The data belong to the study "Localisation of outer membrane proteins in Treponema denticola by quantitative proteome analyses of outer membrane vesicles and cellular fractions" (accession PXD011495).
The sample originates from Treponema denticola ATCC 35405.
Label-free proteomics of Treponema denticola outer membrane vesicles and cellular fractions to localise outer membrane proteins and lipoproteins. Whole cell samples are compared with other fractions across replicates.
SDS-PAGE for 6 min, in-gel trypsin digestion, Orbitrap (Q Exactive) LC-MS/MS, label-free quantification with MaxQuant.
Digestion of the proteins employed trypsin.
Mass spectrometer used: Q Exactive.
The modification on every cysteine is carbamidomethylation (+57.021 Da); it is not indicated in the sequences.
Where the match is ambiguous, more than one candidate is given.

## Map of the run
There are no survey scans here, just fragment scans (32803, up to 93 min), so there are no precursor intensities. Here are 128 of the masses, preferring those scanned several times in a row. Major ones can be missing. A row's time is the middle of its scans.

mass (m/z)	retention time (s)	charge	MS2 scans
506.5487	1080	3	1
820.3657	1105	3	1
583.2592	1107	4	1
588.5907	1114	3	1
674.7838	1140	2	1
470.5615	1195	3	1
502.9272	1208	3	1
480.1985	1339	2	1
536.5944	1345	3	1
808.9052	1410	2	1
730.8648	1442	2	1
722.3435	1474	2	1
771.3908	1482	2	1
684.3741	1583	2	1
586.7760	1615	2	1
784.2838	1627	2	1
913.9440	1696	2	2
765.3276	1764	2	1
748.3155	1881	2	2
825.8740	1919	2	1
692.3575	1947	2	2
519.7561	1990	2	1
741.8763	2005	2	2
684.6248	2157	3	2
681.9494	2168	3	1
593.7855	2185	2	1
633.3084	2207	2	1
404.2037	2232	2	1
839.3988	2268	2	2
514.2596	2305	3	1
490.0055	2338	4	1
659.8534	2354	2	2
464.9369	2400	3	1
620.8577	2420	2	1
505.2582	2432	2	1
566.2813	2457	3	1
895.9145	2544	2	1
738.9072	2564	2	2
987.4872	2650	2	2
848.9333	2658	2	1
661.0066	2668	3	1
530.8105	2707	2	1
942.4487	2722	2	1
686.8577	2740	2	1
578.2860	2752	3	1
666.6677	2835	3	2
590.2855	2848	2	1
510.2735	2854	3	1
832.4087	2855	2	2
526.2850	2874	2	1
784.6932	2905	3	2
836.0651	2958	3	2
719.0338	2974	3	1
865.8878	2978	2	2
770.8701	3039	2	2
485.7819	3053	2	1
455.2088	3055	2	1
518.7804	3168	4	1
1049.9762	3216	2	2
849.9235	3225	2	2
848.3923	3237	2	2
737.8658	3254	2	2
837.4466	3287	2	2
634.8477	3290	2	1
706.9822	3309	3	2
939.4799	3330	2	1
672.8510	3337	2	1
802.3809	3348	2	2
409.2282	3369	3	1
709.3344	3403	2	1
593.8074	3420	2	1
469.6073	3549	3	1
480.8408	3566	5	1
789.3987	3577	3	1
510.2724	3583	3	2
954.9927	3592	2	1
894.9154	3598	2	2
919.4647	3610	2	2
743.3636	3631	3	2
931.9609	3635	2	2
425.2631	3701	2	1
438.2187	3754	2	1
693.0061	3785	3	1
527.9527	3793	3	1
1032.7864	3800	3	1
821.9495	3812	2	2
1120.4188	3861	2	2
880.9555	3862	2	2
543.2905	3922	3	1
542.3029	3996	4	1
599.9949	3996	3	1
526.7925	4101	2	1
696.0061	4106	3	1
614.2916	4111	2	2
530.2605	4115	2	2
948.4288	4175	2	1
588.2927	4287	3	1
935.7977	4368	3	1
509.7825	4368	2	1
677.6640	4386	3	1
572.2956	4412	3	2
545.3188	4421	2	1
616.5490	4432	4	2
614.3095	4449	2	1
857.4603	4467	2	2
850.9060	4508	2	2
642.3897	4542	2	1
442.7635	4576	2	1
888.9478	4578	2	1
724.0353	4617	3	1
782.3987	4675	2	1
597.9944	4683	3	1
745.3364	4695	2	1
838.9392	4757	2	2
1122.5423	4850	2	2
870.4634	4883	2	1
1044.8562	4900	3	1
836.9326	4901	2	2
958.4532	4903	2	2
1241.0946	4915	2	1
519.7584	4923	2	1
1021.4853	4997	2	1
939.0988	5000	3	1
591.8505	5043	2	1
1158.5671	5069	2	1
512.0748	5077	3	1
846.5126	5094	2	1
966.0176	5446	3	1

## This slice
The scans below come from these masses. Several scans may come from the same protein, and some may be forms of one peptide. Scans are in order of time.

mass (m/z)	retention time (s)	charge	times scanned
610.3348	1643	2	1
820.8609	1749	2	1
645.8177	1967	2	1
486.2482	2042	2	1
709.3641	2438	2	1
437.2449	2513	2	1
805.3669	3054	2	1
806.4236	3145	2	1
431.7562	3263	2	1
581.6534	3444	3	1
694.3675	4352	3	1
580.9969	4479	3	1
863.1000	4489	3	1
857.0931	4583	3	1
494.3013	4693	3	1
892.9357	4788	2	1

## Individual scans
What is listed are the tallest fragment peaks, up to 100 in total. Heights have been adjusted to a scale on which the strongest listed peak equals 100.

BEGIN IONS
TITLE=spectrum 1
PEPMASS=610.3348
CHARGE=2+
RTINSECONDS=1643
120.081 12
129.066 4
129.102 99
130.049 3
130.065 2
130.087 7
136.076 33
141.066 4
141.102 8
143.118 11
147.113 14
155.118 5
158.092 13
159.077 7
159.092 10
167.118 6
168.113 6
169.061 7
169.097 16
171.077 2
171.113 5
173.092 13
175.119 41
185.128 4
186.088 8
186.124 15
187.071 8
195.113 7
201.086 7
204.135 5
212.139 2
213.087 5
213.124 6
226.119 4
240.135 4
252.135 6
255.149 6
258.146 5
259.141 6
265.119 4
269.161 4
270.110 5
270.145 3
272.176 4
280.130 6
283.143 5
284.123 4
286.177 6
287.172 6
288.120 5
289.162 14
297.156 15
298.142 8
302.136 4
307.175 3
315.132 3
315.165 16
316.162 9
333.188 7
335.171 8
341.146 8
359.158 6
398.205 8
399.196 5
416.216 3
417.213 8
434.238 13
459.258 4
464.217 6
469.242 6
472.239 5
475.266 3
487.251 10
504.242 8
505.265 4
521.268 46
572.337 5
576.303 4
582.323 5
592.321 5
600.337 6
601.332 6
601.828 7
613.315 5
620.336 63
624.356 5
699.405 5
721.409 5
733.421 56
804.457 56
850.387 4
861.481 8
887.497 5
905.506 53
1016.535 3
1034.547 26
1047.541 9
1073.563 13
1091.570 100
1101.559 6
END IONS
Assigned peaks:
m/z 141.066: TG-H2O internal
m/z 158.092: y1-NH3
m/z 159.077: TG internal
m/z 168.113: b2-H2O
m/z 169.061: GE-H2O internal
m/z 169.097: b2-NH3
m/z 173.092: TA internal
m/z 175.119: y1
m/z 185.128: AL internal
m/z 186.124: b2
m/z 187.071: GE internal
m/z 259.141: y2-NH3
m/z 270.110: GET-H2O internal
m/z 284.123: ETA-H2O internal
m/z 286.177: TAL internal
m/z 287.172: a3
m/z 288.120: GET internal
m/z 297.156: b3-H2O
m/z 298.142: b3-NH3
m/z 302.136: ETA internal
m/z 315.165: b3
m/z 316.162: y3-NH3
m/z 333.188: y3
m/z 359.158: GETA internal
m/z 398.205: b4-H2O
m/z 416.216: b4
m/z 417.213: y4-NH3
m/z 434.238: y4
m/z 459.258: a5
m/z 469.242: b5-H2O
m/z 487.251: b5
m/z 504.242: y5-NH3
m/z 521.268: y5
m/z 572.337: a6
m/z 582.323: b6-H2O
m/z 600.337: b6
m/z 601.332: precursor-H2O 2+
m/z 601.828: precursor-NH3 2+
m/z 620.336: y6
m/z 699.405: b7
m/z 733.421: y7
m/z 804.457: y8
m/z 905.506: y9
m/z 1016.535: y10-H2O
m/z 1034.547: y10
m/z 1073.563: y11-H2O
m/z 1091.570: y11
Call: KGETALVSTGTR
Conf.: 99%
Alternative assignments: n/a
Protein: DNA-directed RNA polymerase subunit beta' (rpoC, Q73JJ8)

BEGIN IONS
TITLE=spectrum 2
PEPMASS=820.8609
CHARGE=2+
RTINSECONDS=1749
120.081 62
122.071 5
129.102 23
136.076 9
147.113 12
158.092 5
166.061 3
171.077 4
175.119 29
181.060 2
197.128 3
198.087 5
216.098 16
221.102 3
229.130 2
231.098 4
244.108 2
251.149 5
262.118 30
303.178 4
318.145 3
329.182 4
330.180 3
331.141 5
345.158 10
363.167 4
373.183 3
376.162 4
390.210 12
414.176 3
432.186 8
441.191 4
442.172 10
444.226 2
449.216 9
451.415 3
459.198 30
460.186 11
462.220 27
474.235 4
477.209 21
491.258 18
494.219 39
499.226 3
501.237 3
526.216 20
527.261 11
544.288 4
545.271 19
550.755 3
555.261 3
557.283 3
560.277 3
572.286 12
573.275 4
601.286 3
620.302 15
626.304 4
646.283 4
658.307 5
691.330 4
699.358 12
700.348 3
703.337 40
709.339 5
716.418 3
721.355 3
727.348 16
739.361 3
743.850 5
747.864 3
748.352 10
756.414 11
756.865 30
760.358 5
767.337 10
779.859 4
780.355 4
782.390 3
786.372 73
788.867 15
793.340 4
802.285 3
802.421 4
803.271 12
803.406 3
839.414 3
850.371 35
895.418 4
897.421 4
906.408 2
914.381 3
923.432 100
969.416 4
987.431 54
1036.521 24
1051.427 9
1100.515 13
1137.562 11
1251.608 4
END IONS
Assigned peaks:
m/z 120.081: immonium F
m/z 158.092: y1-NH3
m/z 175.119: y1
m/z 198.087: SGA-H2O internal
m/z 216.098: SGA internal
m/z 229.130: y2-NH3
m/z 244.108: b3-H2O
m/z 262.118: b3
m/z 303.178: y3
m/z 329.182: NTI internal
m/z 345.158: FNT-H2O internal
m/z 363.167: FNT internal
m/z 373.183: y4-NH3
m/z 376.162: b4
m/z 390.210: y4
m/z 449.216: a5
m/z 459.198: b5-H2O
m/z 460.186: b5-NH3
m/z 474.235: y5-NH3
m/z 477.209: b5
m/z 491.258: y5
m/z 494.219: y9-CH4SO 2+
m/z 526.216: y9 2+
m/z 572.286: b6-H2O
m/z 620.302: y6
m/z 699.358: a7
m/z 703.337: y7-CH4SO
m/z 709.339: b7-H2O
m/z 727.348: b7
m/z 767.337: y7
m/z 788.867: precursor-CH4SO 2+
m/z 850.371: y8-CH4SO
m/z 914.381: y8
m/z 987.431: y9-CH4SO
m/z 1051.427: y9
m/z 1100.515: y10-CH4SO
Call: GGFNTIHM[+15.9949]M[+15.9949]ETSGAR
Conf.: 99%
Alternative assignments: n/a
Protein: DNA-directed RNA polymerase subunit beta' (rpoC, Q73JJ8)

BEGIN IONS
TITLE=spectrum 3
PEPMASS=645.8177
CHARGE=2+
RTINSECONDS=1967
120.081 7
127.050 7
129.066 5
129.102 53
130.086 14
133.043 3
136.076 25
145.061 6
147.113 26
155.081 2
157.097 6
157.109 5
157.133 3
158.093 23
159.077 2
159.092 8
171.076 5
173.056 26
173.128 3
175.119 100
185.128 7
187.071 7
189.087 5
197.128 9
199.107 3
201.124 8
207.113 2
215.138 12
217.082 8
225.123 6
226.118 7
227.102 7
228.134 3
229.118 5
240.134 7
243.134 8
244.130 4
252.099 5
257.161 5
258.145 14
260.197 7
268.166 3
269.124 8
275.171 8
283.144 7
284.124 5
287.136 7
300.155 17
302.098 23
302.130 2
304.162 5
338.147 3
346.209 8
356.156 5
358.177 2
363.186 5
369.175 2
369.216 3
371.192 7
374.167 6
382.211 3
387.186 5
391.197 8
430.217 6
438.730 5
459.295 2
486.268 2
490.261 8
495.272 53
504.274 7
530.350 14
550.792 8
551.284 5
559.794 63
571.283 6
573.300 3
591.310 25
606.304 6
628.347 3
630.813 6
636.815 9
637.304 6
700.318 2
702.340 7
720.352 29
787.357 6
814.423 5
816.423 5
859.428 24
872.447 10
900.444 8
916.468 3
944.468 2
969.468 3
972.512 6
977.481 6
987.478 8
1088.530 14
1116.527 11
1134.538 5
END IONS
Assigned peaks:
m/z 145.061: a2
m/z 157.109: y1-H2O
m/z 158.093: y1-NH3
m/z 173.056: b2
m/z 173.128: SL-CO internal
m/z 175.119: y1
m/z 189.087: ES-CO internal
m/z 201.124: SL internal
m/z 215.138: EI-CO internal
m/z 217.082: ES internal
m/z 225.123: EI-H2O internal
m/z 243.134: EI internal
m/z 287.136: y2-NH3
m/z 302.098: b3
m/z 304.162: y2
m/z 374.167: y3-NH3
m/z 391.197: y3
m/z 430.217: y7-NH3 2+
m/z 438.730: y7 2+
m/z 486.268: y4-H2O
m/z 495.272: y8 2+
m/z 504.274: y4
m/z 550.792: y9-H2O 2+
m/z 551.284: y9-NH3 2+
m/z 559.794: y9 2+
m/z 571.283: b5
m/z 573.300: y5-H2O
m/z 591.310: y5
m/z 636.815: precursor-H2O 2+
m/z 637.304: precursor-NH3 2+
m/z 702.340: y6-H2O
m/z 720.352: y6
m/z 787.357: b7
m/z 859.428: y7-NH3
m/z 872.447: a8
m/z 900.444: b8
m/z 969.468: b9-H2O
m/z 972.512: y8-NH3
m/z 987.478: b9
m/z 1116.527: b10
Call: GDEIRESLSER
Conf.: 99%
Alternative assignments: n/a
Protein: DNA-directed RNA polymerase subunit beta' (rpoC, Q73JJ8)

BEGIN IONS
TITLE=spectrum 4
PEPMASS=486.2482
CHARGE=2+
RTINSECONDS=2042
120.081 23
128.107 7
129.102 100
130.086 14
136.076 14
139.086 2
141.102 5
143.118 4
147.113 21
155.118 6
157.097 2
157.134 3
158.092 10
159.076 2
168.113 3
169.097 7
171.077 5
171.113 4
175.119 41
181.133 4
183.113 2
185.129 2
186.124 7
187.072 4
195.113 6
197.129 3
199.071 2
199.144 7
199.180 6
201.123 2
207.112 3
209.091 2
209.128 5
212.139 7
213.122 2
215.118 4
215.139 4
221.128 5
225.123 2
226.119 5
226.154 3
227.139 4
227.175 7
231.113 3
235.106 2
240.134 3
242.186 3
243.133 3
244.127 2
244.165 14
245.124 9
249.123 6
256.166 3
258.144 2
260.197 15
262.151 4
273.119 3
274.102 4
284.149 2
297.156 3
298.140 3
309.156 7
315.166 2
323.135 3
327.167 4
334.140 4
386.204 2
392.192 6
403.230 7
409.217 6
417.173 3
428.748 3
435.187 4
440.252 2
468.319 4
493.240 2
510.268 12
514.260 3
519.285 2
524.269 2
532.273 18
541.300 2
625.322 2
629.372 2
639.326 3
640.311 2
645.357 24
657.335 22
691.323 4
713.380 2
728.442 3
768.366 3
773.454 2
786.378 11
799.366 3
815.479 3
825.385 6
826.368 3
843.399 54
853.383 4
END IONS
Assigned peaks:
m/z 120.081: immonium F
m/z 158.092: y1-NH3
m/z 168.113: b2-H2O
m/z 169.097: b2-NH3
m/z 175.119: y1
m/z 186.124: b2
m/z 245.124: y2-NH3
m/z 262.151: y2
m/z 297.156: b3-H2O
m/z 298.140: b3-NH3
m/z 315.166: b3
m/z 334.140: GEF internal
m/z 392.192: y3-NH3
m/z 409.217: y3
m/z 435.187: GEFT internal
m/z 493.240: y4-NH3
m/z 510.268: y4
m/z 639.326: y5-H2O
m/z 640.311: y5-NH3
m/z 657.335: y5
m/z 768.366: y6-H2O
m/z 786.378: y6
m/z 825.385: y7-H2O
m/z 826.368: y7-NH3
m/z 843.399: y7
Call: KGEFTFSR
Conf.: 90%
Alternative assignments: n/a
Protein: DNA-directed RNA polymerase subunit beta' (rpoC, Q73JJ8)

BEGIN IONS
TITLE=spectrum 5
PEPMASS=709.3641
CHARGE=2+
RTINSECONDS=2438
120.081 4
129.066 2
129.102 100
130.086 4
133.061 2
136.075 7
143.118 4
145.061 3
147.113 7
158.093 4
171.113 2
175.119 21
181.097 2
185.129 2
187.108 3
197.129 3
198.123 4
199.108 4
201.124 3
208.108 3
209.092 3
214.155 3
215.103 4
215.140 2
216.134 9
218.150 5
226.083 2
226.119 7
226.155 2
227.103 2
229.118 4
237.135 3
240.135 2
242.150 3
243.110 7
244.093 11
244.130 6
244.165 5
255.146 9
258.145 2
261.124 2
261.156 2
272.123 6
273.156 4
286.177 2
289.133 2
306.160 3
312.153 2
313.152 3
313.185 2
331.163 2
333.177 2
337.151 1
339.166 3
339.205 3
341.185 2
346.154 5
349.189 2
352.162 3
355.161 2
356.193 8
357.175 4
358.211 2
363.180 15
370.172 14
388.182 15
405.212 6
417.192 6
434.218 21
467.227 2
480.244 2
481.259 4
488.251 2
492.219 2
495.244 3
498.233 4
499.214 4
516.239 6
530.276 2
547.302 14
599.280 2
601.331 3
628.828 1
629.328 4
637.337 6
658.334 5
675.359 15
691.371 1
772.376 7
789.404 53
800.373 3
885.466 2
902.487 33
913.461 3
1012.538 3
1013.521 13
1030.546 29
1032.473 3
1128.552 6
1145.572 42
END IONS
Assigned peaks:
m/z 129.066: AG internal
m/z 145.061: b2
m/z 158.093: y1-NH3
m/z 175.119: y1
m/z 185.129: LA internal
m/z 198.123: SK-H2O internal
m/z 214.155: QI-CO internal
m/z 216.134: SK internal
m/z 242.150: QI internal
m/z 243.110: NQ internal
m/z 244.093: DQ internal
m/z 244.130: KD internal
m/z 255.146: b3-H2O
m/z 273.156: b3
m/z 289.133: y2-NH3
m/z 306.160: y2
m/z 313.152: SKD-H2O internal
m/z 313.185: QLA internal
m/z 331.163: SKD internal
m/z 346.154: y3-NH3
m/z 356.193: QIN internal
m/z 357.175: DQI internal
m/z 363.180: y3
m/z 370.172: b4-H2O
m/z 388.182: b4
m/z 417.192: y4-NH3
m/z 434.218: y4
m/z 498.233: b5-H2O
m/z 499.214: b5-NH3
m/z 516.239: b5
m/z 530.276: y5-NH3
m/z 547.302: y5
m/z 601.331: a6
m/z 628.828: y11-NH3 2+
m/z 629.328: b6
m/z 637.337: y11 2+
m/z 658.334: y6-NH3
m/z 675.359: y6
m/z 772.376: y7-NH3
m/z 789.404: y7
m/z 885.466: y8-NH3
m/z 902.487: y8
m/z 1013.521: y9-NH3
m/z 1030.546: y9
m/z 1128.552: y10-NH3
m/z 1145.572: y10
Call: GSKDQINQLAGMR
Conf.: 99%
Alternative assignments: n/a
Protein: DNA-directed RNA polymerase subunit beta' (rpoC, Q73JJ8)

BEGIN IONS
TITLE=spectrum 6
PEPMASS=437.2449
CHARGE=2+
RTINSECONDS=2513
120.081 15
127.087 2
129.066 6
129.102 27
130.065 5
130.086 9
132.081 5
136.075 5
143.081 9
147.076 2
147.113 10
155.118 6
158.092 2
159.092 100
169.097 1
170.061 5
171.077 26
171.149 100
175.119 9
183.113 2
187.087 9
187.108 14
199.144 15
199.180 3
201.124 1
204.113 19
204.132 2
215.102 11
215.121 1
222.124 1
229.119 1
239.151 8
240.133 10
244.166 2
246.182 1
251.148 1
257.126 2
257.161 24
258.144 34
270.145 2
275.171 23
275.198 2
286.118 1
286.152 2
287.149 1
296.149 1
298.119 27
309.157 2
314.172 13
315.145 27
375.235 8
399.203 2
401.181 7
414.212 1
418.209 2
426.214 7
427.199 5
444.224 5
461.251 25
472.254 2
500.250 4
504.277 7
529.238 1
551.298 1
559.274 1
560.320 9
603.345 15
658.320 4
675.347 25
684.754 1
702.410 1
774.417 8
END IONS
Assigned peaks:
m/z 129.102: y1-H2O
m/z 130.086: y1-NH3
m/z 147.113: y1
m/z 159.092: immonium W
m/z 171.149: a2
m/z 187.108: VD-CO internal
m/z 199.144: b2
m/z 215.102: VD internal
m/z 257.161: y2-H2O
m/z 258.144: y2-NH3
m/z 275.171: y2
m/z 287.149: WQ-CO internal
m/z 314.172: b3
m/z 315.145: WQ internal
m/z 401.181: DVW internal
m/z 414.212: VWQ internal
m/z 444.224: y3-NH3
m/z 461.251: y3
m/z 500.250: VDVW internal
m/z 529.238: DVWQ internal
m/z 560.320: y4
m/z 658.320: y5-NH3
m/z 675.347: y5
m/z 774.417: y6
Call: VVDVWQK
Conf.: 99%
Alternative assignments: n/a
Protein: DNA-directed RNA polymerase subunit beta' (rpoC, Q73JJ8)

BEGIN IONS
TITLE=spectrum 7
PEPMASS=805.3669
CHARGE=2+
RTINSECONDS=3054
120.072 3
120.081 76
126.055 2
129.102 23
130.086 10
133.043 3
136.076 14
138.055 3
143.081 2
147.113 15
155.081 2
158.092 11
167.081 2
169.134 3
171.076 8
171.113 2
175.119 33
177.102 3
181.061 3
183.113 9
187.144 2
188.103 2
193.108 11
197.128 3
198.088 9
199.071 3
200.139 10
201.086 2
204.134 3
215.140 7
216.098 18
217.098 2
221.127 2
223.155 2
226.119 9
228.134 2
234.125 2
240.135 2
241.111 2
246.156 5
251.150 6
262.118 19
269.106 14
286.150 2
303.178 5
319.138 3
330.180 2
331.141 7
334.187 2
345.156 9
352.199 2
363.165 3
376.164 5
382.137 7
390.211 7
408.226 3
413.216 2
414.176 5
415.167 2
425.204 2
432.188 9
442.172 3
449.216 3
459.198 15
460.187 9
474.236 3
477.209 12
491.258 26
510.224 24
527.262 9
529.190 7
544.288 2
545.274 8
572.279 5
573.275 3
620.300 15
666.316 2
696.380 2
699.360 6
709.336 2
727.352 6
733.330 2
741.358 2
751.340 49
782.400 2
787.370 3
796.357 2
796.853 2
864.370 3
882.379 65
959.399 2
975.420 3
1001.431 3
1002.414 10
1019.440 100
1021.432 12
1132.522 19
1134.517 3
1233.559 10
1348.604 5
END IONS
Assigned peaks:
m/z 120.081: immonium F
m/z 158.092: y1-NH3
m/z 175.119: y1
m/z 187.144: TI-CO internal
m/z 188.103: NT-CO internal
m/z 197.128: TI-H2O internal
m/z 198.088: NT-H2O internal
m/z 215.140: TI internal
m/z 216.098: NT internal
m/z 223.155: IH-CO internal
m/z 234.125: a3
m/z 241.111: HM-CO internal
m/z 246.156: y2
m/z 251.150: IH internal
m/z 262.118: b3
m/z 269.106: HM internal
m/z 286.150: y3-NH3
m/z 303.178: y3
m/z 319.138: GFN internal
m/z 334.187: TIH-H2O internal
m/z 345.156: FNT-H2O internal
m/z 352.199: TIH internal
m/z 363.165: FNT internal
m/z 376.164: b4
m/z 390.211: y4
m/z 449.216: a5
m/z 459.198: b5-H2O
m/z 460.187: b5-NH3
m/z 474.236: y5-NH3
m/z 477.209: b5
m/z 491.258: y5
m/z 510.224: y9 2+
m/z 529.190: HMME internal
m/z 572.279: b6-H2O
m/z 620.300: y6
m/z 699.360: a7
m/z 709.336: b7-H2O
m/z 727.352: b7
m/z 733.330: y7-H2O
m/z 751.340: y7
m/z 796.357: precursor-NH3 2+
m/z 796.853: precursor-NH3 2+ iso1
m/z 864.370: y8-H2O
m/z 882.379: y8
m/z 1001.431: y9-H2O
m/z 1002.414: y9-NH3
m/z 1019.440: y9
m/z 1132.522: y10
Call: GGFNTIHMMETSGAR via the M+1 peak
Conf.: 99%
Alternative assignments: n/a
Protein: DNA-directed RNA polymerase subunit beta' (rpoC, Q73JJ8)

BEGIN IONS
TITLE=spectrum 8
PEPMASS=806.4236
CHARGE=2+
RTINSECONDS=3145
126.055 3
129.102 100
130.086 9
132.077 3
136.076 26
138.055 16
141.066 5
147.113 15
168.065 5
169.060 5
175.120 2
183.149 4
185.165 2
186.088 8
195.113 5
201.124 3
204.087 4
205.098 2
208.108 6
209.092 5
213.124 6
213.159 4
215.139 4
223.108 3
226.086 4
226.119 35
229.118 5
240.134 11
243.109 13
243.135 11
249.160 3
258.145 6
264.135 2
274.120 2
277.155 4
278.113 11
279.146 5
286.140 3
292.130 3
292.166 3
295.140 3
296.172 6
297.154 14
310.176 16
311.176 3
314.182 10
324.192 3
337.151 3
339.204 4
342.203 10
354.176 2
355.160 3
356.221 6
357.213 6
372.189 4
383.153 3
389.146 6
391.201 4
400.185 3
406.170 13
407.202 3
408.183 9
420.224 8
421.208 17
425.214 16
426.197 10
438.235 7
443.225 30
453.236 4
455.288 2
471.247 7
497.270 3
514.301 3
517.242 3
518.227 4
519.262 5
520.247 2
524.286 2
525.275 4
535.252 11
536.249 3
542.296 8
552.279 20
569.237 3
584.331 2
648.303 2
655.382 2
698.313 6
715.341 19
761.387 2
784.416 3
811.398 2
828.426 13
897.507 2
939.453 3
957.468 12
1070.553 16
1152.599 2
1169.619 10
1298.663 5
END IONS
Assigned peaks:
m/z 129.102: y1-H2O
m/z 130.086: y1-NH3
m/z 136.076: immonium Y
m/z 147.113: y1
m/z 169.060: b2-NH3
m/z 185.165: VL-CO internal
m/z 186.088: b2
m/z 201.124: EV-CO internal
m/z 213.159: VL internal
m/z 215.139: LE-CO internal
m/z 229.118: EV internal
m/z 240.134: KE-H2O internal
m/z 243.109: NQ internal
m/z 243.135: LE internal
m/z 249.160: IY-CO internal
m/z 258.145: KE internal
m/z 264.135: QY-CO internal
m/z 277.155: IY internal
m/z 278.113: YN internal
m/z 292.130: QY internal
m/z 292.166: y2-H2O
m/z 296.172: b3-H2O
m/z 297.154: b3-NH3
m/z 310.176: y2
m/z 314.182: b3
m/z 324.192: EVL-H2O internal
m/z 339.204: KEV-H2O internal
m/z 342.203: EVL internal
m/z 354.176: NKE-H2O internal
m/z 356.221: LEI internal
m/z 357.213: KEV internal
m/z 372.189: NKE internal
m/z 391.201: IYN internal
m/z 406.170: YNQ internal
m/z 420.224: y3-H2O
m/z 421.208: y3-NH3
m/z 425.214: b4-H2O
m/z 426.197: b4-NH3
m/z 438.235: y3
m/z 443.225: b4
m/z 455.288: VLEI internal
m/z 471.247: EVLE internal
m/z 514.301: a5
m/z 524.286: b5-H2O
m/z 535.252: y4-NH3
m/z 542.296: b5
m/z 552.279: y4
m/z 569.237: YNQY internal
m/z 655.382: b6
m/z 698.313: y5-NH3
m/z 715.341: y5
m/z 784.416: b7
m/z 811.398: y6-NH3
m/z 828.426: y6
m/z 897.507: b8
m/z 939.453: y7-H2O
m/z 957.468: y7
m/z 1070.553: y8
m/z 1152.599: y9-NH3
m/z 1169.619: y9
m/z 1298.663: y10
Call: ANKEVLEIYNQYK
Conf.: 99%
Alternative assignments: n/a
Protein: DNA-directed RNA polymerase subunit beta' (rpoC, Q73JJ8)

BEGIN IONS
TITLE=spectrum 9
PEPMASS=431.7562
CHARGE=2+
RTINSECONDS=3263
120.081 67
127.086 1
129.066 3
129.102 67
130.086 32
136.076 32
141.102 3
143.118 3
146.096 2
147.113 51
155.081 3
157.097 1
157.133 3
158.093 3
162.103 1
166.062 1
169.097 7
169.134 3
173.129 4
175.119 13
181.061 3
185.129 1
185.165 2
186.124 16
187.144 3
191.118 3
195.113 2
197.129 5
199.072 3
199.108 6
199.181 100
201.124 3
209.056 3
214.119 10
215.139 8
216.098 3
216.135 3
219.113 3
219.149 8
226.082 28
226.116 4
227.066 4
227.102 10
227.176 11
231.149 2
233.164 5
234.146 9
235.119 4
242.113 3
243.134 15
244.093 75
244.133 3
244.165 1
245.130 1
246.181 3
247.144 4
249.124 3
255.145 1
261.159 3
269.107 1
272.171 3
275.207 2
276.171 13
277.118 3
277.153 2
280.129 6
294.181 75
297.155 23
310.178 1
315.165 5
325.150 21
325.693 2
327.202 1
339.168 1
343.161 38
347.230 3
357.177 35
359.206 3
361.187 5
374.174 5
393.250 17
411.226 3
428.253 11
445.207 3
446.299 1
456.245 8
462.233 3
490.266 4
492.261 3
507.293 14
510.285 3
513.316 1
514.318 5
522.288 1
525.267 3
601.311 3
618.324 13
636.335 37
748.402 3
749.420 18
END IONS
Assigned peaks:
m/z 120.081: immonium F
m/z 129.102: y1-H2O
m/z 130.086: y1-NH3
m/z 147.113: y1
m/z 186.124: NV-CO internal
m/z 199.181: a2
m/z 214.119: NV internal
m/z 215.139: IE-CO internal
m/z 216.098: EN-CO internal
m/z 219.149: VF-CO internal
m/z 226.082: EN-H2O internal
m/z 227.176: b2
m/z 243.134: IE internal
m/z 244.093: EN internal
m/z 247.144: VF internal
m/z 276.171: y2-H2O
m/z 277.153: y2-NH3
m/z 294.181: y2
m/z 325.150: ENV-H2O internal
m/z 339.168: IEN-H2O internal
m/z 343.161: ENV internal
m/z 357.177: IEN internal
m/z 361.187: NVF internal
m/z 393.250: y3
m/z 456.245: IENV internal
m/z 490.266: y4-NH3
m/z 507.293: y4
m/z 618.324: y5-H2O
m/z 636.335: y5
m/z 749.420: y6
Call: LIENVFK
Conf.: 98%
Alternative assignments: n/a
Protein: DNA-directed RNA polymerase subunit beta' (rpoC, Q73JJ8)

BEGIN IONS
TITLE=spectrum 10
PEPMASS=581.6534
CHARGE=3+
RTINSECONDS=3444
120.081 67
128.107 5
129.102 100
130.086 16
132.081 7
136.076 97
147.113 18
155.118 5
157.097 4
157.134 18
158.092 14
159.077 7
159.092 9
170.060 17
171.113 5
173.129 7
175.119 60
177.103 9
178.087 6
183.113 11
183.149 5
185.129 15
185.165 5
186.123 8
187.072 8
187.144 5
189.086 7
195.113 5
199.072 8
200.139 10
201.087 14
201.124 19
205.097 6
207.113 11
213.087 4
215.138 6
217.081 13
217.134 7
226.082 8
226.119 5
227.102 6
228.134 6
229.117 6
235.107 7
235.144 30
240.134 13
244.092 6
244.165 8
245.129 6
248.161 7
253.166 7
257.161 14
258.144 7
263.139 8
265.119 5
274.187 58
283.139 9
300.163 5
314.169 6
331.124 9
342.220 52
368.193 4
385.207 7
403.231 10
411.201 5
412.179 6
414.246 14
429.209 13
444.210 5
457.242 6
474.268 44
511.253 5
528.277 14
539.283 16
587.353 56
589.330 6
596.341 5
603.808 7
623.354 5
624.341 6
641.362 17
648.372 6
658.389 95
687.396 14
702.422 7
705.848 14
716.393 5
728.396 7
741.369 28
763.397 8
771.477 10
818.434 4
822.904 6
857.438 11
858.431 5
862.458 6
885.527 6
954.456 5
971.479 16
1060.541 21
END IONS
Assigned peaks:
m/z 158.092: y1-NH3
m/z 175.119: y1
m/z 257.161: y2-NH3
m/z 274.187: y2
m/z 283.139: b3-NH3
m/z 300.163: b3
m/z 314.169: IAE internal
m/z 331.124: SEN internal
m/z 385.207: AIAE internal
m/z 403.231: y3
m/z 411.201: b4-H2O
m/z 412.179: b4-NH3
m/z 429.209: b4
m/z 444.210: LSEN internal
m/z 457.242: y4-NH3
m/z 474.268: y4
m/z 511.253: b5-NH3
m/z 528.277: b5
m/z 587.353: y5
m/z 623.354: b6-H2O
m/z 624.341: b6-NH3
m/z 641.362: b6
m/z 648.372: y12-H2O 2+
m/z 658.389: y6
m/z 728.396: b7
m/z 771.477: y7
m/z 857.438: b8
m/z 954.456: b9-NH3
m/z 971.479: b9
Call: NGKEVLSENIAIAEVR via the M+1 peak
Conf.: 99%
Alternative assignments: n/a
Protein: DNA-directed RNA polymerase subunit beta' (rpoC, Q73JJ8)

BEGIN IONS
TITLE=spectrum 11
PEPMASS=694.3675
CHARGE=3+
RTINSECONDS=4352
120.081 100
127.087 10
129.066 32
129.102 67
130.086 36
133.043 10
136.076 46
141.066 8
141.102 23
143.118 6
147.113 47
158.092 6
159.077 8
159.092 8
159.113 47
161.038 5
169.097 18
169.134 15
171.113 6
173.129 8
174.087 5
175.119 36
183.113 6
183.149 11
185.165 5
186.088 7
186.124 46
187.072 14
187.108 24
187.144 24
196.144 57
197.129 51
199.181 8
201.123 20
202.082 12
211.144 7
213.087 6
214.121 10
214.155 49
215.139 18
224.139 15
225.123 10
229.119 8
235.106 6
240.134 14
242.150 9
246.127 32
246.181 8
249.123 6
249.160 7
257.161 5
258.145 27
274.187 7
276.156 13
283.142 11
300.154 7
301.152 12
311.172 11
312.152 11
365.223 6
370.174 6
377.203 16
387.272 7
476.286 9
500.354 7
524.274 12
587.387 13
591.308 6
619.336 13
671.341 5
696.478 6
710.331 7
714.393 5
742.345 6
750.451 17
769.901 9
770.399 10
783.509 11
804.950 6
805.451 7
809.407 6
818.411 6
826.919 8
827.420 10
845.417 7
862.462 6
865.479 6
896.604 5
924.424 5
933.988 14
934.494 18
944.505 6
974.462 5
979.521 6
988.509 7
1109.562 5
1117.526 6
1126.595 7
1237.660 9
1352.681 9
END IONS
Assigned peaks:
m/z 120.081: immonium F
m/z 136.076: immonium Y
m/z 158.092: y1-NH3
m/z 175.119: y1
m/z 186.124: a2
m/z 214.121: b2
m/z 257.161: y2-NH3
m/z 274.187: y2
m/z 387.272: y3
m/z 500.354: y4
m/z 587.387: y5
m/z 742.345: b6
m/z 750.451: y6
m/z 804.950: y13 2+
m/z 805.451: y13 2+ iso1
m/z 865.479: y7
m/z 933.988: y15 2+
m/z 934.494: y15 2+ iso1
m/z 979.521: y8
m/z 1109.562: y9-NH3
m/z 1126.595: y9
Call: NVEENRIVFNDYSIIVR via the M+1 peak
Conf.: 99%
Alternative assignments: n/a
Protein: DNA-directed RNA polymerase subunit beta' (rpoC, Q73JJ8)

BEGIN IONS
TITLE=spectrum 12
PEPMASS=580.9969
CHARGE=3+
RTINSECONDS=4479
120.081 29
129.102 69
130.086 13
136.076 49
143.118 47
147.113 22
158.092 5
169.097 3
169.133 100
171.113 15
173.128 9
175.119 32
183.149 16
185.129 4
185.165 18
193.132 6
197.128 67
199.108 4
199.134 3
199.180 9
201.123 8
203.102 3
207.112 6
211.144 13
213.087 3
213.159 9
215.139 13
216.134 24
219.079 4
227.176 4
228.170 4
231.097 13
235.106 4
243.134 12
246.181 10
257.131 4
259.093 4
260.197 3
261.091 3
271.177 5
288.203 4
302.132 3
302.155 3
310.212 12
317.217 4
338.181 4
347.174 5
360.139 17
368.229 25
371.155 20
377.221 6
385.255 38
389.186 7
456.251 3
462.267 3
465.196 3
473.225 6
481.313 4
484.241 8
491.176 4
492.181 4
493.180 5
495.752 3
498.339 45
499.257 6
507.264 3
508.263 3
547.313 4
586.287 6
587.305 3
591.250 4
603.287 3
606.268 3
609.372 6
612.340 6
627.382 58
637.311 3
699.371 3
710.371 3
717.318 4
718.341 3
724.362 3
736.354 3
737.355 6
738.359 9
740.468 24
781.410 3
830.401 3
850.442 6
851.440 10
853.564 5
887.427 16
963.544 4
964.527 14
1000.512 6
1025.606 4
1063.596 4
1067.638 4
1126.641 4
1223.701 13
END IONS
Assigned peaks:
m/z 143.118: a2
m/z 158.092: y1-NH3
m/z 171.113: b2
m/z 175.119: y1
m/z 193.132: y3 2+
m/z 271.177: y2-NH3
m/z 288.203: y2
m/z 302.155: b3
m/z 347.174: MSK internal
m/z 368.229: y3-NH3
m/z 371.155: PTGD internal
m/z 385.255: y3
m/z 389.186: b4
m/z 481.313: y4-NH3
m/z 484.241: PTGDI internal
m/z 498.339: y4
m/z 609.372: y5-H2O
m/z 627.382: y5
m/z 740.468: y6
m/z 887.427: b9
m/z 1000.512: b10
m/z 1025.606: y9
m/z 1126.641: y10
m/z 1223.701: y11
Call: GLMSKPTGDIIELPIR via the M+1 peak
Conf.: 99%
Alternative assignments: n/a
Protein: DNA-directed RNA polymerase subunit beta' (rpoC, Q73JJ8)

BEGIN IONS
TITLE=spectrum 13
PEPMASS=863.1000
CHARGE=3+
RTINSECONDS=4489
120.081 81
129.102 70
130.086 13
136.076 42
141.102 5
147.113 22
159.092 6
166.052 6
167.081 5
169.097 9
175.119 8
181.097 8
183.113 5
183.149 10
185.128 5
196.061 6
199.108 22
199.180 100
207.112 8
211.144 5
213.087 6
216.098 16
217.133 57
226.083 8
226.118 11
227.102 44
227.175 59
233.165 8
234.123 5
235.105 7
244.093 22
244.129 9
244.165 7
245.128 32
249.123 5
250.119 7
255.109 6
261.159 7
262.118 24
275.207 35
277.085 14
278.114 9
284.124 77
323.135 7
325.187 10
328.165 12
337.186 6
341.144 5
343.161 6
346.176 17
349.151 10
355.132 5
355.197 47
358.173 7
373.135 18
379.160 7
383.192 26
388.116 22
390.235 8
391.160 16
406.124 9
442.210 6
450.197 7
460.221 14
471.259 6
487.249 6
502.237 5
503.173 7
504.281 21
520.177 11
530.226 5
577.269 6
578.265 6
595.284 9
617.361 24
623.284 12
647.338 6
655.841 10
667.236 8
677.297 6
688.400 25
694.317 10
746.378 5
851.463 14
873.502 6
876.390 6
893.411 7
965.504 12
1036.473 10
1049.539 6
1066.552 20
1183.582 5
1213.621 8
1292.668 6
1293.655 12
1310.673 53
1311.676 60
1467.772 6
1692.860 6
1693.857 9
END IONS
Assigned peaks:
m/z 120.081: immonium F
m/z 129.102: y1-H2O
m/z 130.086: y1-NH3
m/z 136.076: immonium Y
m/z 147.113: y1
m/z 199.180: a2
m/z 227.175: b2
m/z 244.129: y4-NH3 2+
m/z 275.207: y2
m/z 284.124: PEG internal
m/z 328.165: PFT-H2O internal
m/z 343.161: LND internal
m/z 346.176: PFT internal
m/z 349.151: NYA internal
m/z 358.173: NDK internal
m/z 373.135: NEE internal
m/z 379.160: TNY internal
m/z 383.192: PEGV internal
m/z 390.235: y3
m/z 391.160: FNE internal
m/z 450.197: TNYA internal
m/z 460.221: PFTN internal
m/z 471.259: b4-NH3
m/z 487.249: y4-NH3
m/z 504.281: y4
m/z 617.361: y5
m/z 623.284: PFTNY internal
m/z 655.841: y11 2+
m/z 688.400: y6
m/z 694.317: PFTNYA internal
m/z 746.378: b6
m/z 851.463: y7
m/z 893.411: b7
m/z 965.504: y8
m/z 1066.552: y9
m/z 1213.621: y10
m/z 1292.668: y11-H2O
m/z 1293.655: y11-NH3
m/z 1310.673: y11
m/z 1311.676: y11 iso1
m/z 1692.860: y15
m/z 1693.857: y15 iso1
Call: ILFNEEM[+15.9949]PEGVPFTNYALNDKK via the M+2 peak
Conf.: 90%
Alternative assignments: n/a
Protein: DNA-directed RNA polymerase subunit beta' (rpoC, Q73JJ8)

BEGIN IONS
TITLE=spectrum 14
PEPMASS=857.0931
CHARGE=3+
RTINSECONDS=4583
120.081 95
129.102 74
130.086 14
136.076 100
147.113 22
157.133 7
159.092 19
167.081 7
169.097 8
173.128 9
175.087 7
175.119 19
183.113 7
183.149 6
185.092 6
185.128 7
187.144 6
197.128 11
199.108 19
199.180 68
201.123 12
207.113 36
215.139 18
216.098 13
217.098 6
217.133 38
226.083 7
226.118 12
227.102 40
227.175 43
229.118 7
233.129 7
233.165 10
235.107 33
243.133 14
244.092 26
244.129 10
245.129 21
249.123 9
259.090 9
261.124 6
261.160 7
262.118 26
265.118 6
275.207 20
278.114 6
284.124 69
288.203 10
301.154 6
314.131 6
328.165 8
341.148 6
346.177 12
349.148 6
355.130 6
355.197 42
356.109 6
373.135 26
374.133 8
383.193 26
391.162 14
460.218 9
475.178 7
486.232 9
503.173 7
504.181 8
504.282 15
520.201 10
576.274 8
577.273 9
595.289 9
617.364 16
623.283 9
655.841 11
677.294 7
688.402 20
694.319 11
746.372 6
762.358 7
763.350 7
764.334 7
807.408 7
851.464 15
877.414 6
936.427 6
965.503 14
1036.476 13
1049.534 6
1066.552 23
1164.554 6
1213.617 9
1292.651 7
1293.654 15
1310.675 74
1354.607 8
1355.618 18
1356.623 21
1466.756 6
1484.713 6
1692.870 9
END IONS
Assigned peaks:
m/z 120.081: immonium F
m/z 129.102: y1-H2O
m/z 130.086: y1-NH3
m/z 136.076: immonium Y
m/z 147.113: y1
m/z 199.180: a2
m/z 227.175: b2
m/z 244.129: y4-NH3 2+
m/z 275.207: y2
m/z 284.124: PEG internal
m/z 328.165: PFT-H2O internal
m/z 346.177: PFT internal
m/z 349.148: NYA internal
m/z 373.135: NEE internal
m/z 383.193: PEGV internal
m/z 391.162: FNE internal
m/z 460.218: PFTN internal
m/z 504.282: y4
m/z 520.201: FNEE internal
m/z 617.364: y5
m/z 623.283: PFTNY internal
m/z 655.841: y11 2+
m/z 688.402: y6
m/z 694.319: PFTNYA internal
m/z 746.372: b6
m/z 851.464: y7
m/z 877.414: b7
m/z 965.503: y8
m/z 1049.534: y9-NH3
m/z 1066.552: y9
m/z 1213.617: y10
m/z 1292.651: y11-H2O
m/z 1293.654: y11-NH3
m/z 1310.675: y11
m/z 1466.756: y13
m/z 1692.870: y15
Call: ILFNEEMPEGVPFTNYALNDKK
Conf.: 99%
Alternative assignments: n/a
Protein: DNA-directed RNA polymerase subunit beta' (rpoC, Q73JJ8)

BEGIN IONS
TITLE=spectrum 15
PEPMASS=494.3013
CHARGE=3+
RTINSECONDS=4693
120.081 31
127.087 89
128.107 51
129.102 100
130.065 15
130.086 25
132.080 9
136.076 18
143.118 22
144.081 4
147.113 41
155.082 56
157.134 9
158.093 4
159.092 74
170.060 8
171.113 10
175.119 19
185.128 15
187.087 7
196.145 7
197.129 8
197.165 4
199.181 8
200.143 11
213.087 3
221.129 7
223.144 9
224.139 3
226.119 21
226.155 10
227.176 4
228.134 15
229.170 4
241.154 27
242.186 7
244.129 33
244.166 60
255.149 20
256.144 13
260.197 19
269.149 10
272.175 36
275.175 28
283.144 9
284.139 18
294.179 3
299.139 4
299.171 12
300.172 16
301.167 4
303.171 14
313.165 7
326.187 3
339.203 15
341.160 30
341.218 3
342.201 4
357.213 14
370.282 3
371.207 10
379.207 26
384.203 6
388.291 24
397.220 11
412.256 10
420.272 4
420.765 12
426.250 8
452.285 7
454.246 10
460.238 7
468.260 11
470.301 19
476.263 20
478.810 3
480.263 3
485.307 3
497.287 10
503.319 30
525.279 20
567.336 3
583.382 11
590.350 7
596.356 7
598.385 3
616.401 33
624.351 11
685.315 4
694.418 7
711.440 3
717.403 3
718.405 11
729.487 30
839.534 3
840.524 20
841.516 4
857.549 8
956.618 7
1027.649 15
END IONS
Assigned peaks:
m/z 127.087: a2
m/z 129.102: y1-H2O
m/z 130.086: y1-NH3
m/z 147.113: y1
m/z 155.082: b2
m/z 159.092: immonium W
m/z 242.186: y2-H2O
m/z 260.197: y2
m/z 299.171: AVQ internal
m/z 313.165: a3
m/z 341.160: b3
m/z 341.218: VQL internal
m/z 342.201: LLD internal
m/z 357.213: LDK internal
m/z 370.282: y3-H2O
m/z 371.207: WLA internal
m/z 388.291: y3
m/z 397.220: PWL internal
m/z 412.256: LAVQ internal
m/z 420.272: y7-H2O 2+
m/z 420.765: y7-NH3 2+
m/z 426.250: a4
m/z 454.246: b4
m/z 468.260: PWLA internal
m/z 470.301: y8-NH3 2+
m/z 478.810: y8 2+
m/z 485.307: y4-H2O
m/z 497.287: a5
m/z 503.319: y4
m/z 525.279: b5
m/z 596.356: a6
m/z 616.401: y5
m/z 624.351: b6
m/z 729.487: y6
m/z 839.534: y7-H2O
m/z 840.524: y7-NH3
m/z 857.549: y7
m/z 956.618: y8
m/z 1027.649: y9
Call: GPWLAVQLLDKLK
Conf.: 99%
Alternative assignments: n/a
Protein: DNA-directed RNA polymerase subunit beta' (rpoC, Q73JJ8)

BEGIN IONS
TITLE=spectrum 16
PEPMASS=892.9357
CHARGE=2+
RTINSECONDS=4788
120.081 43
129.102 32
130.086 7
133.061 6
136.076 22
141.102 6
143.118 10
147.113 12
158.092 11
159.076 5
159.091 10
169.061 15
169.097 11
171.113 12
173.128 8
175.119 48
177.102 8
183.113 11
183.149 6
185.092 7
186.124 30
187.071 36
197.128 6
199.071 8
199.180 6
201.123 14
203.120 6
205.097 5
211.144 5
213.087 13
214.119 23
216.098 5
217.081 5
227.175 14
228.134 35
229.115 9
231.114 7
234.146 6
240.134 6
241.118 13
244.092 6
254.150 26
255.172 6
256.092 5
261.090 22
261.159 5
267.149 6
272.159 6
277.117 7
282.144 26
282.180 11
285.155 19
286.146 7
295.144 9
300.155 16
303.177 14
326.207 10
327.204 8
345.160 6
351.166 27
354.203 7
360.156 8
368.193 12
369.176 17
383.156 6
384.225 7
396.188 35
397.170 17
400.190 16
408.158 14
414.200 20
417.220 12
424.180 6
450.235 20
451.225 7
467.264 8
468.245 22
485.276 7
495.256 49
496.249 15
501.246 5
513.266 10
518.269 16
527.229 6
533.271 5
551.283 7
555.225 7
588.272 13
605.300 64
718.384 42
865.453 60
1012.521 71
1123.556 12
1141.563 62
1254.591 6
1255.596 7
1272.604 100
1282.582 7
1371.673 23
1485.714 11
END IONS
Assigned peaks:
m/z 120.081: immonium F
m/z 143.118: GL-CO internal
m/z 158.092: y1-NH3
m/z 159.076: a2
m/z 169.061: b2-H2O
m/z 171.113: GL internal
m/z 173.128: IS-CO internal
m/z 175.119: y1
m/z 183.113: IS-H2O internal
m/z 186.124: NV-CO internal
m/z 187.071: b2
m/z 201.123: IS internal
m/z 203.120: VM-CO internal
m/z 214.119: NV internal
m/z 216.098: TN internal
m/z 228.134: LN internal
m/z 231.114: VM internal
m/z 261.090: ME internal
m/z 261.159: FI internal
m/z 267.149: FF-CO internal
m/z 272.159: a3
m/z 277.117: EF internal
m/z 282.144: b3-H2O
m/z 285.155: GLN internal
m/z 295.144: FF internal
m/z 300.155: b3
m/z 303.177: y3
m/z 327.204: LNV internal
m/z 345.160: NVM internal
m/z 360.156: VME internal
m/z 384.225: GLNV internal
m/z 396.188: b4-H2O
m/z 397.170: b4-NH3
m/z 400.190: y4-NH3
m/z 408.158: MEF internal
m/z 414.200: b4
m/z 417.220: y4
m/z 495.256: b5-H2O
m/z 501.246: y5-NH3
m/z 513.266: b5
m/z 518.269: y5
m/z 555.225: MEFF internal
m/z 588.272: y6-NH3
m/z 605.300: y6
m/z 718.384: y7
m/z 865.453: y8
m/z 1012.521: y9
m/z 1123.556: y10-H2O
m/z 1141.563: y10
m/z 1254.591: y11-H2O
m/z 1255.596: y11-H2O iso1
m/z 1272.604: y11
m/z 1371.673: y12
m/z 1485.714: y13
Call: EGLNVMEFFISTNGAR
Conf.: 99%
Alternative assignments: n/a
Protein: DNA-directed RNA polymerase subunit beta' (rpoC, Q73JJ8)

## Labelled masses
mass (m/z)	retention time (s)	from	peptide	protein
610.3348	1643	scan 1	KGETALVSTGTR	rpoC
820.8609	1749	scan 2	GGFNTIHM[+15.9949]M[+15.9949]ETSGAR	rpoC
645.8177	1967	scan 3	GDEIRESLSER	rpoC
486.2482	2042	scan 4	KGEFTFSR	rpoC
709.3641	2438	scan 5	GSKDQINQLAGMR	rpoC
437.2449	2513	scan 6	VVDVWQK	rpoC
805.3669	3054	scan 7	GGFNTIHMMETSGAR via the M+1 peak	rpoC
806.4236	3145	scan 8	ANKEVLEIYNQYK	rpoC
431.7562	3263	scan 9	LIENVFK	rpoC
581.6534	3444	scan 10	NGKEVLSENIAIAEVR via the M+1 peak	rpoC
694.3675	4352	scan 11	NVEENRIVFNDYSIIVR via the M+1 peak	rpoC
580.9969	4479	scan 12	GLMSKPTGDIIELPIR via the M+1 peak	rpoC
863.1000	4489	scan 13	ILFNEEM[+15.9949]PEGVPFTNYALNDKK via the M+2 peak	rpoC
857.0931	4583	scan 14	ILFNEEMPEGVPFTNYALNDKK	rpoC
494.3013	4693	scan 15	GPWLAVQLLDKLK	rpoC
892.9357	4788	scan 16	EGLNVMEFFISTNGAR	rpoC

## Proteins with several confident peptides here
- Scans 1, 2, 3, 4, 5, 6, 7, 8, 9, 10, 11, 12, 13, 14, 15 and 16: 14 peptides of DNA-directed RNA polymerase subunit beta' (rpoC, Q73JJ8). These scans cover residues 559-580, 584-590, 593-605, 637-649, 662-668, 686-729, 734-749, 797-807, 913-929, 948-955, 964-975 and 987-1002 of its 1424 residues.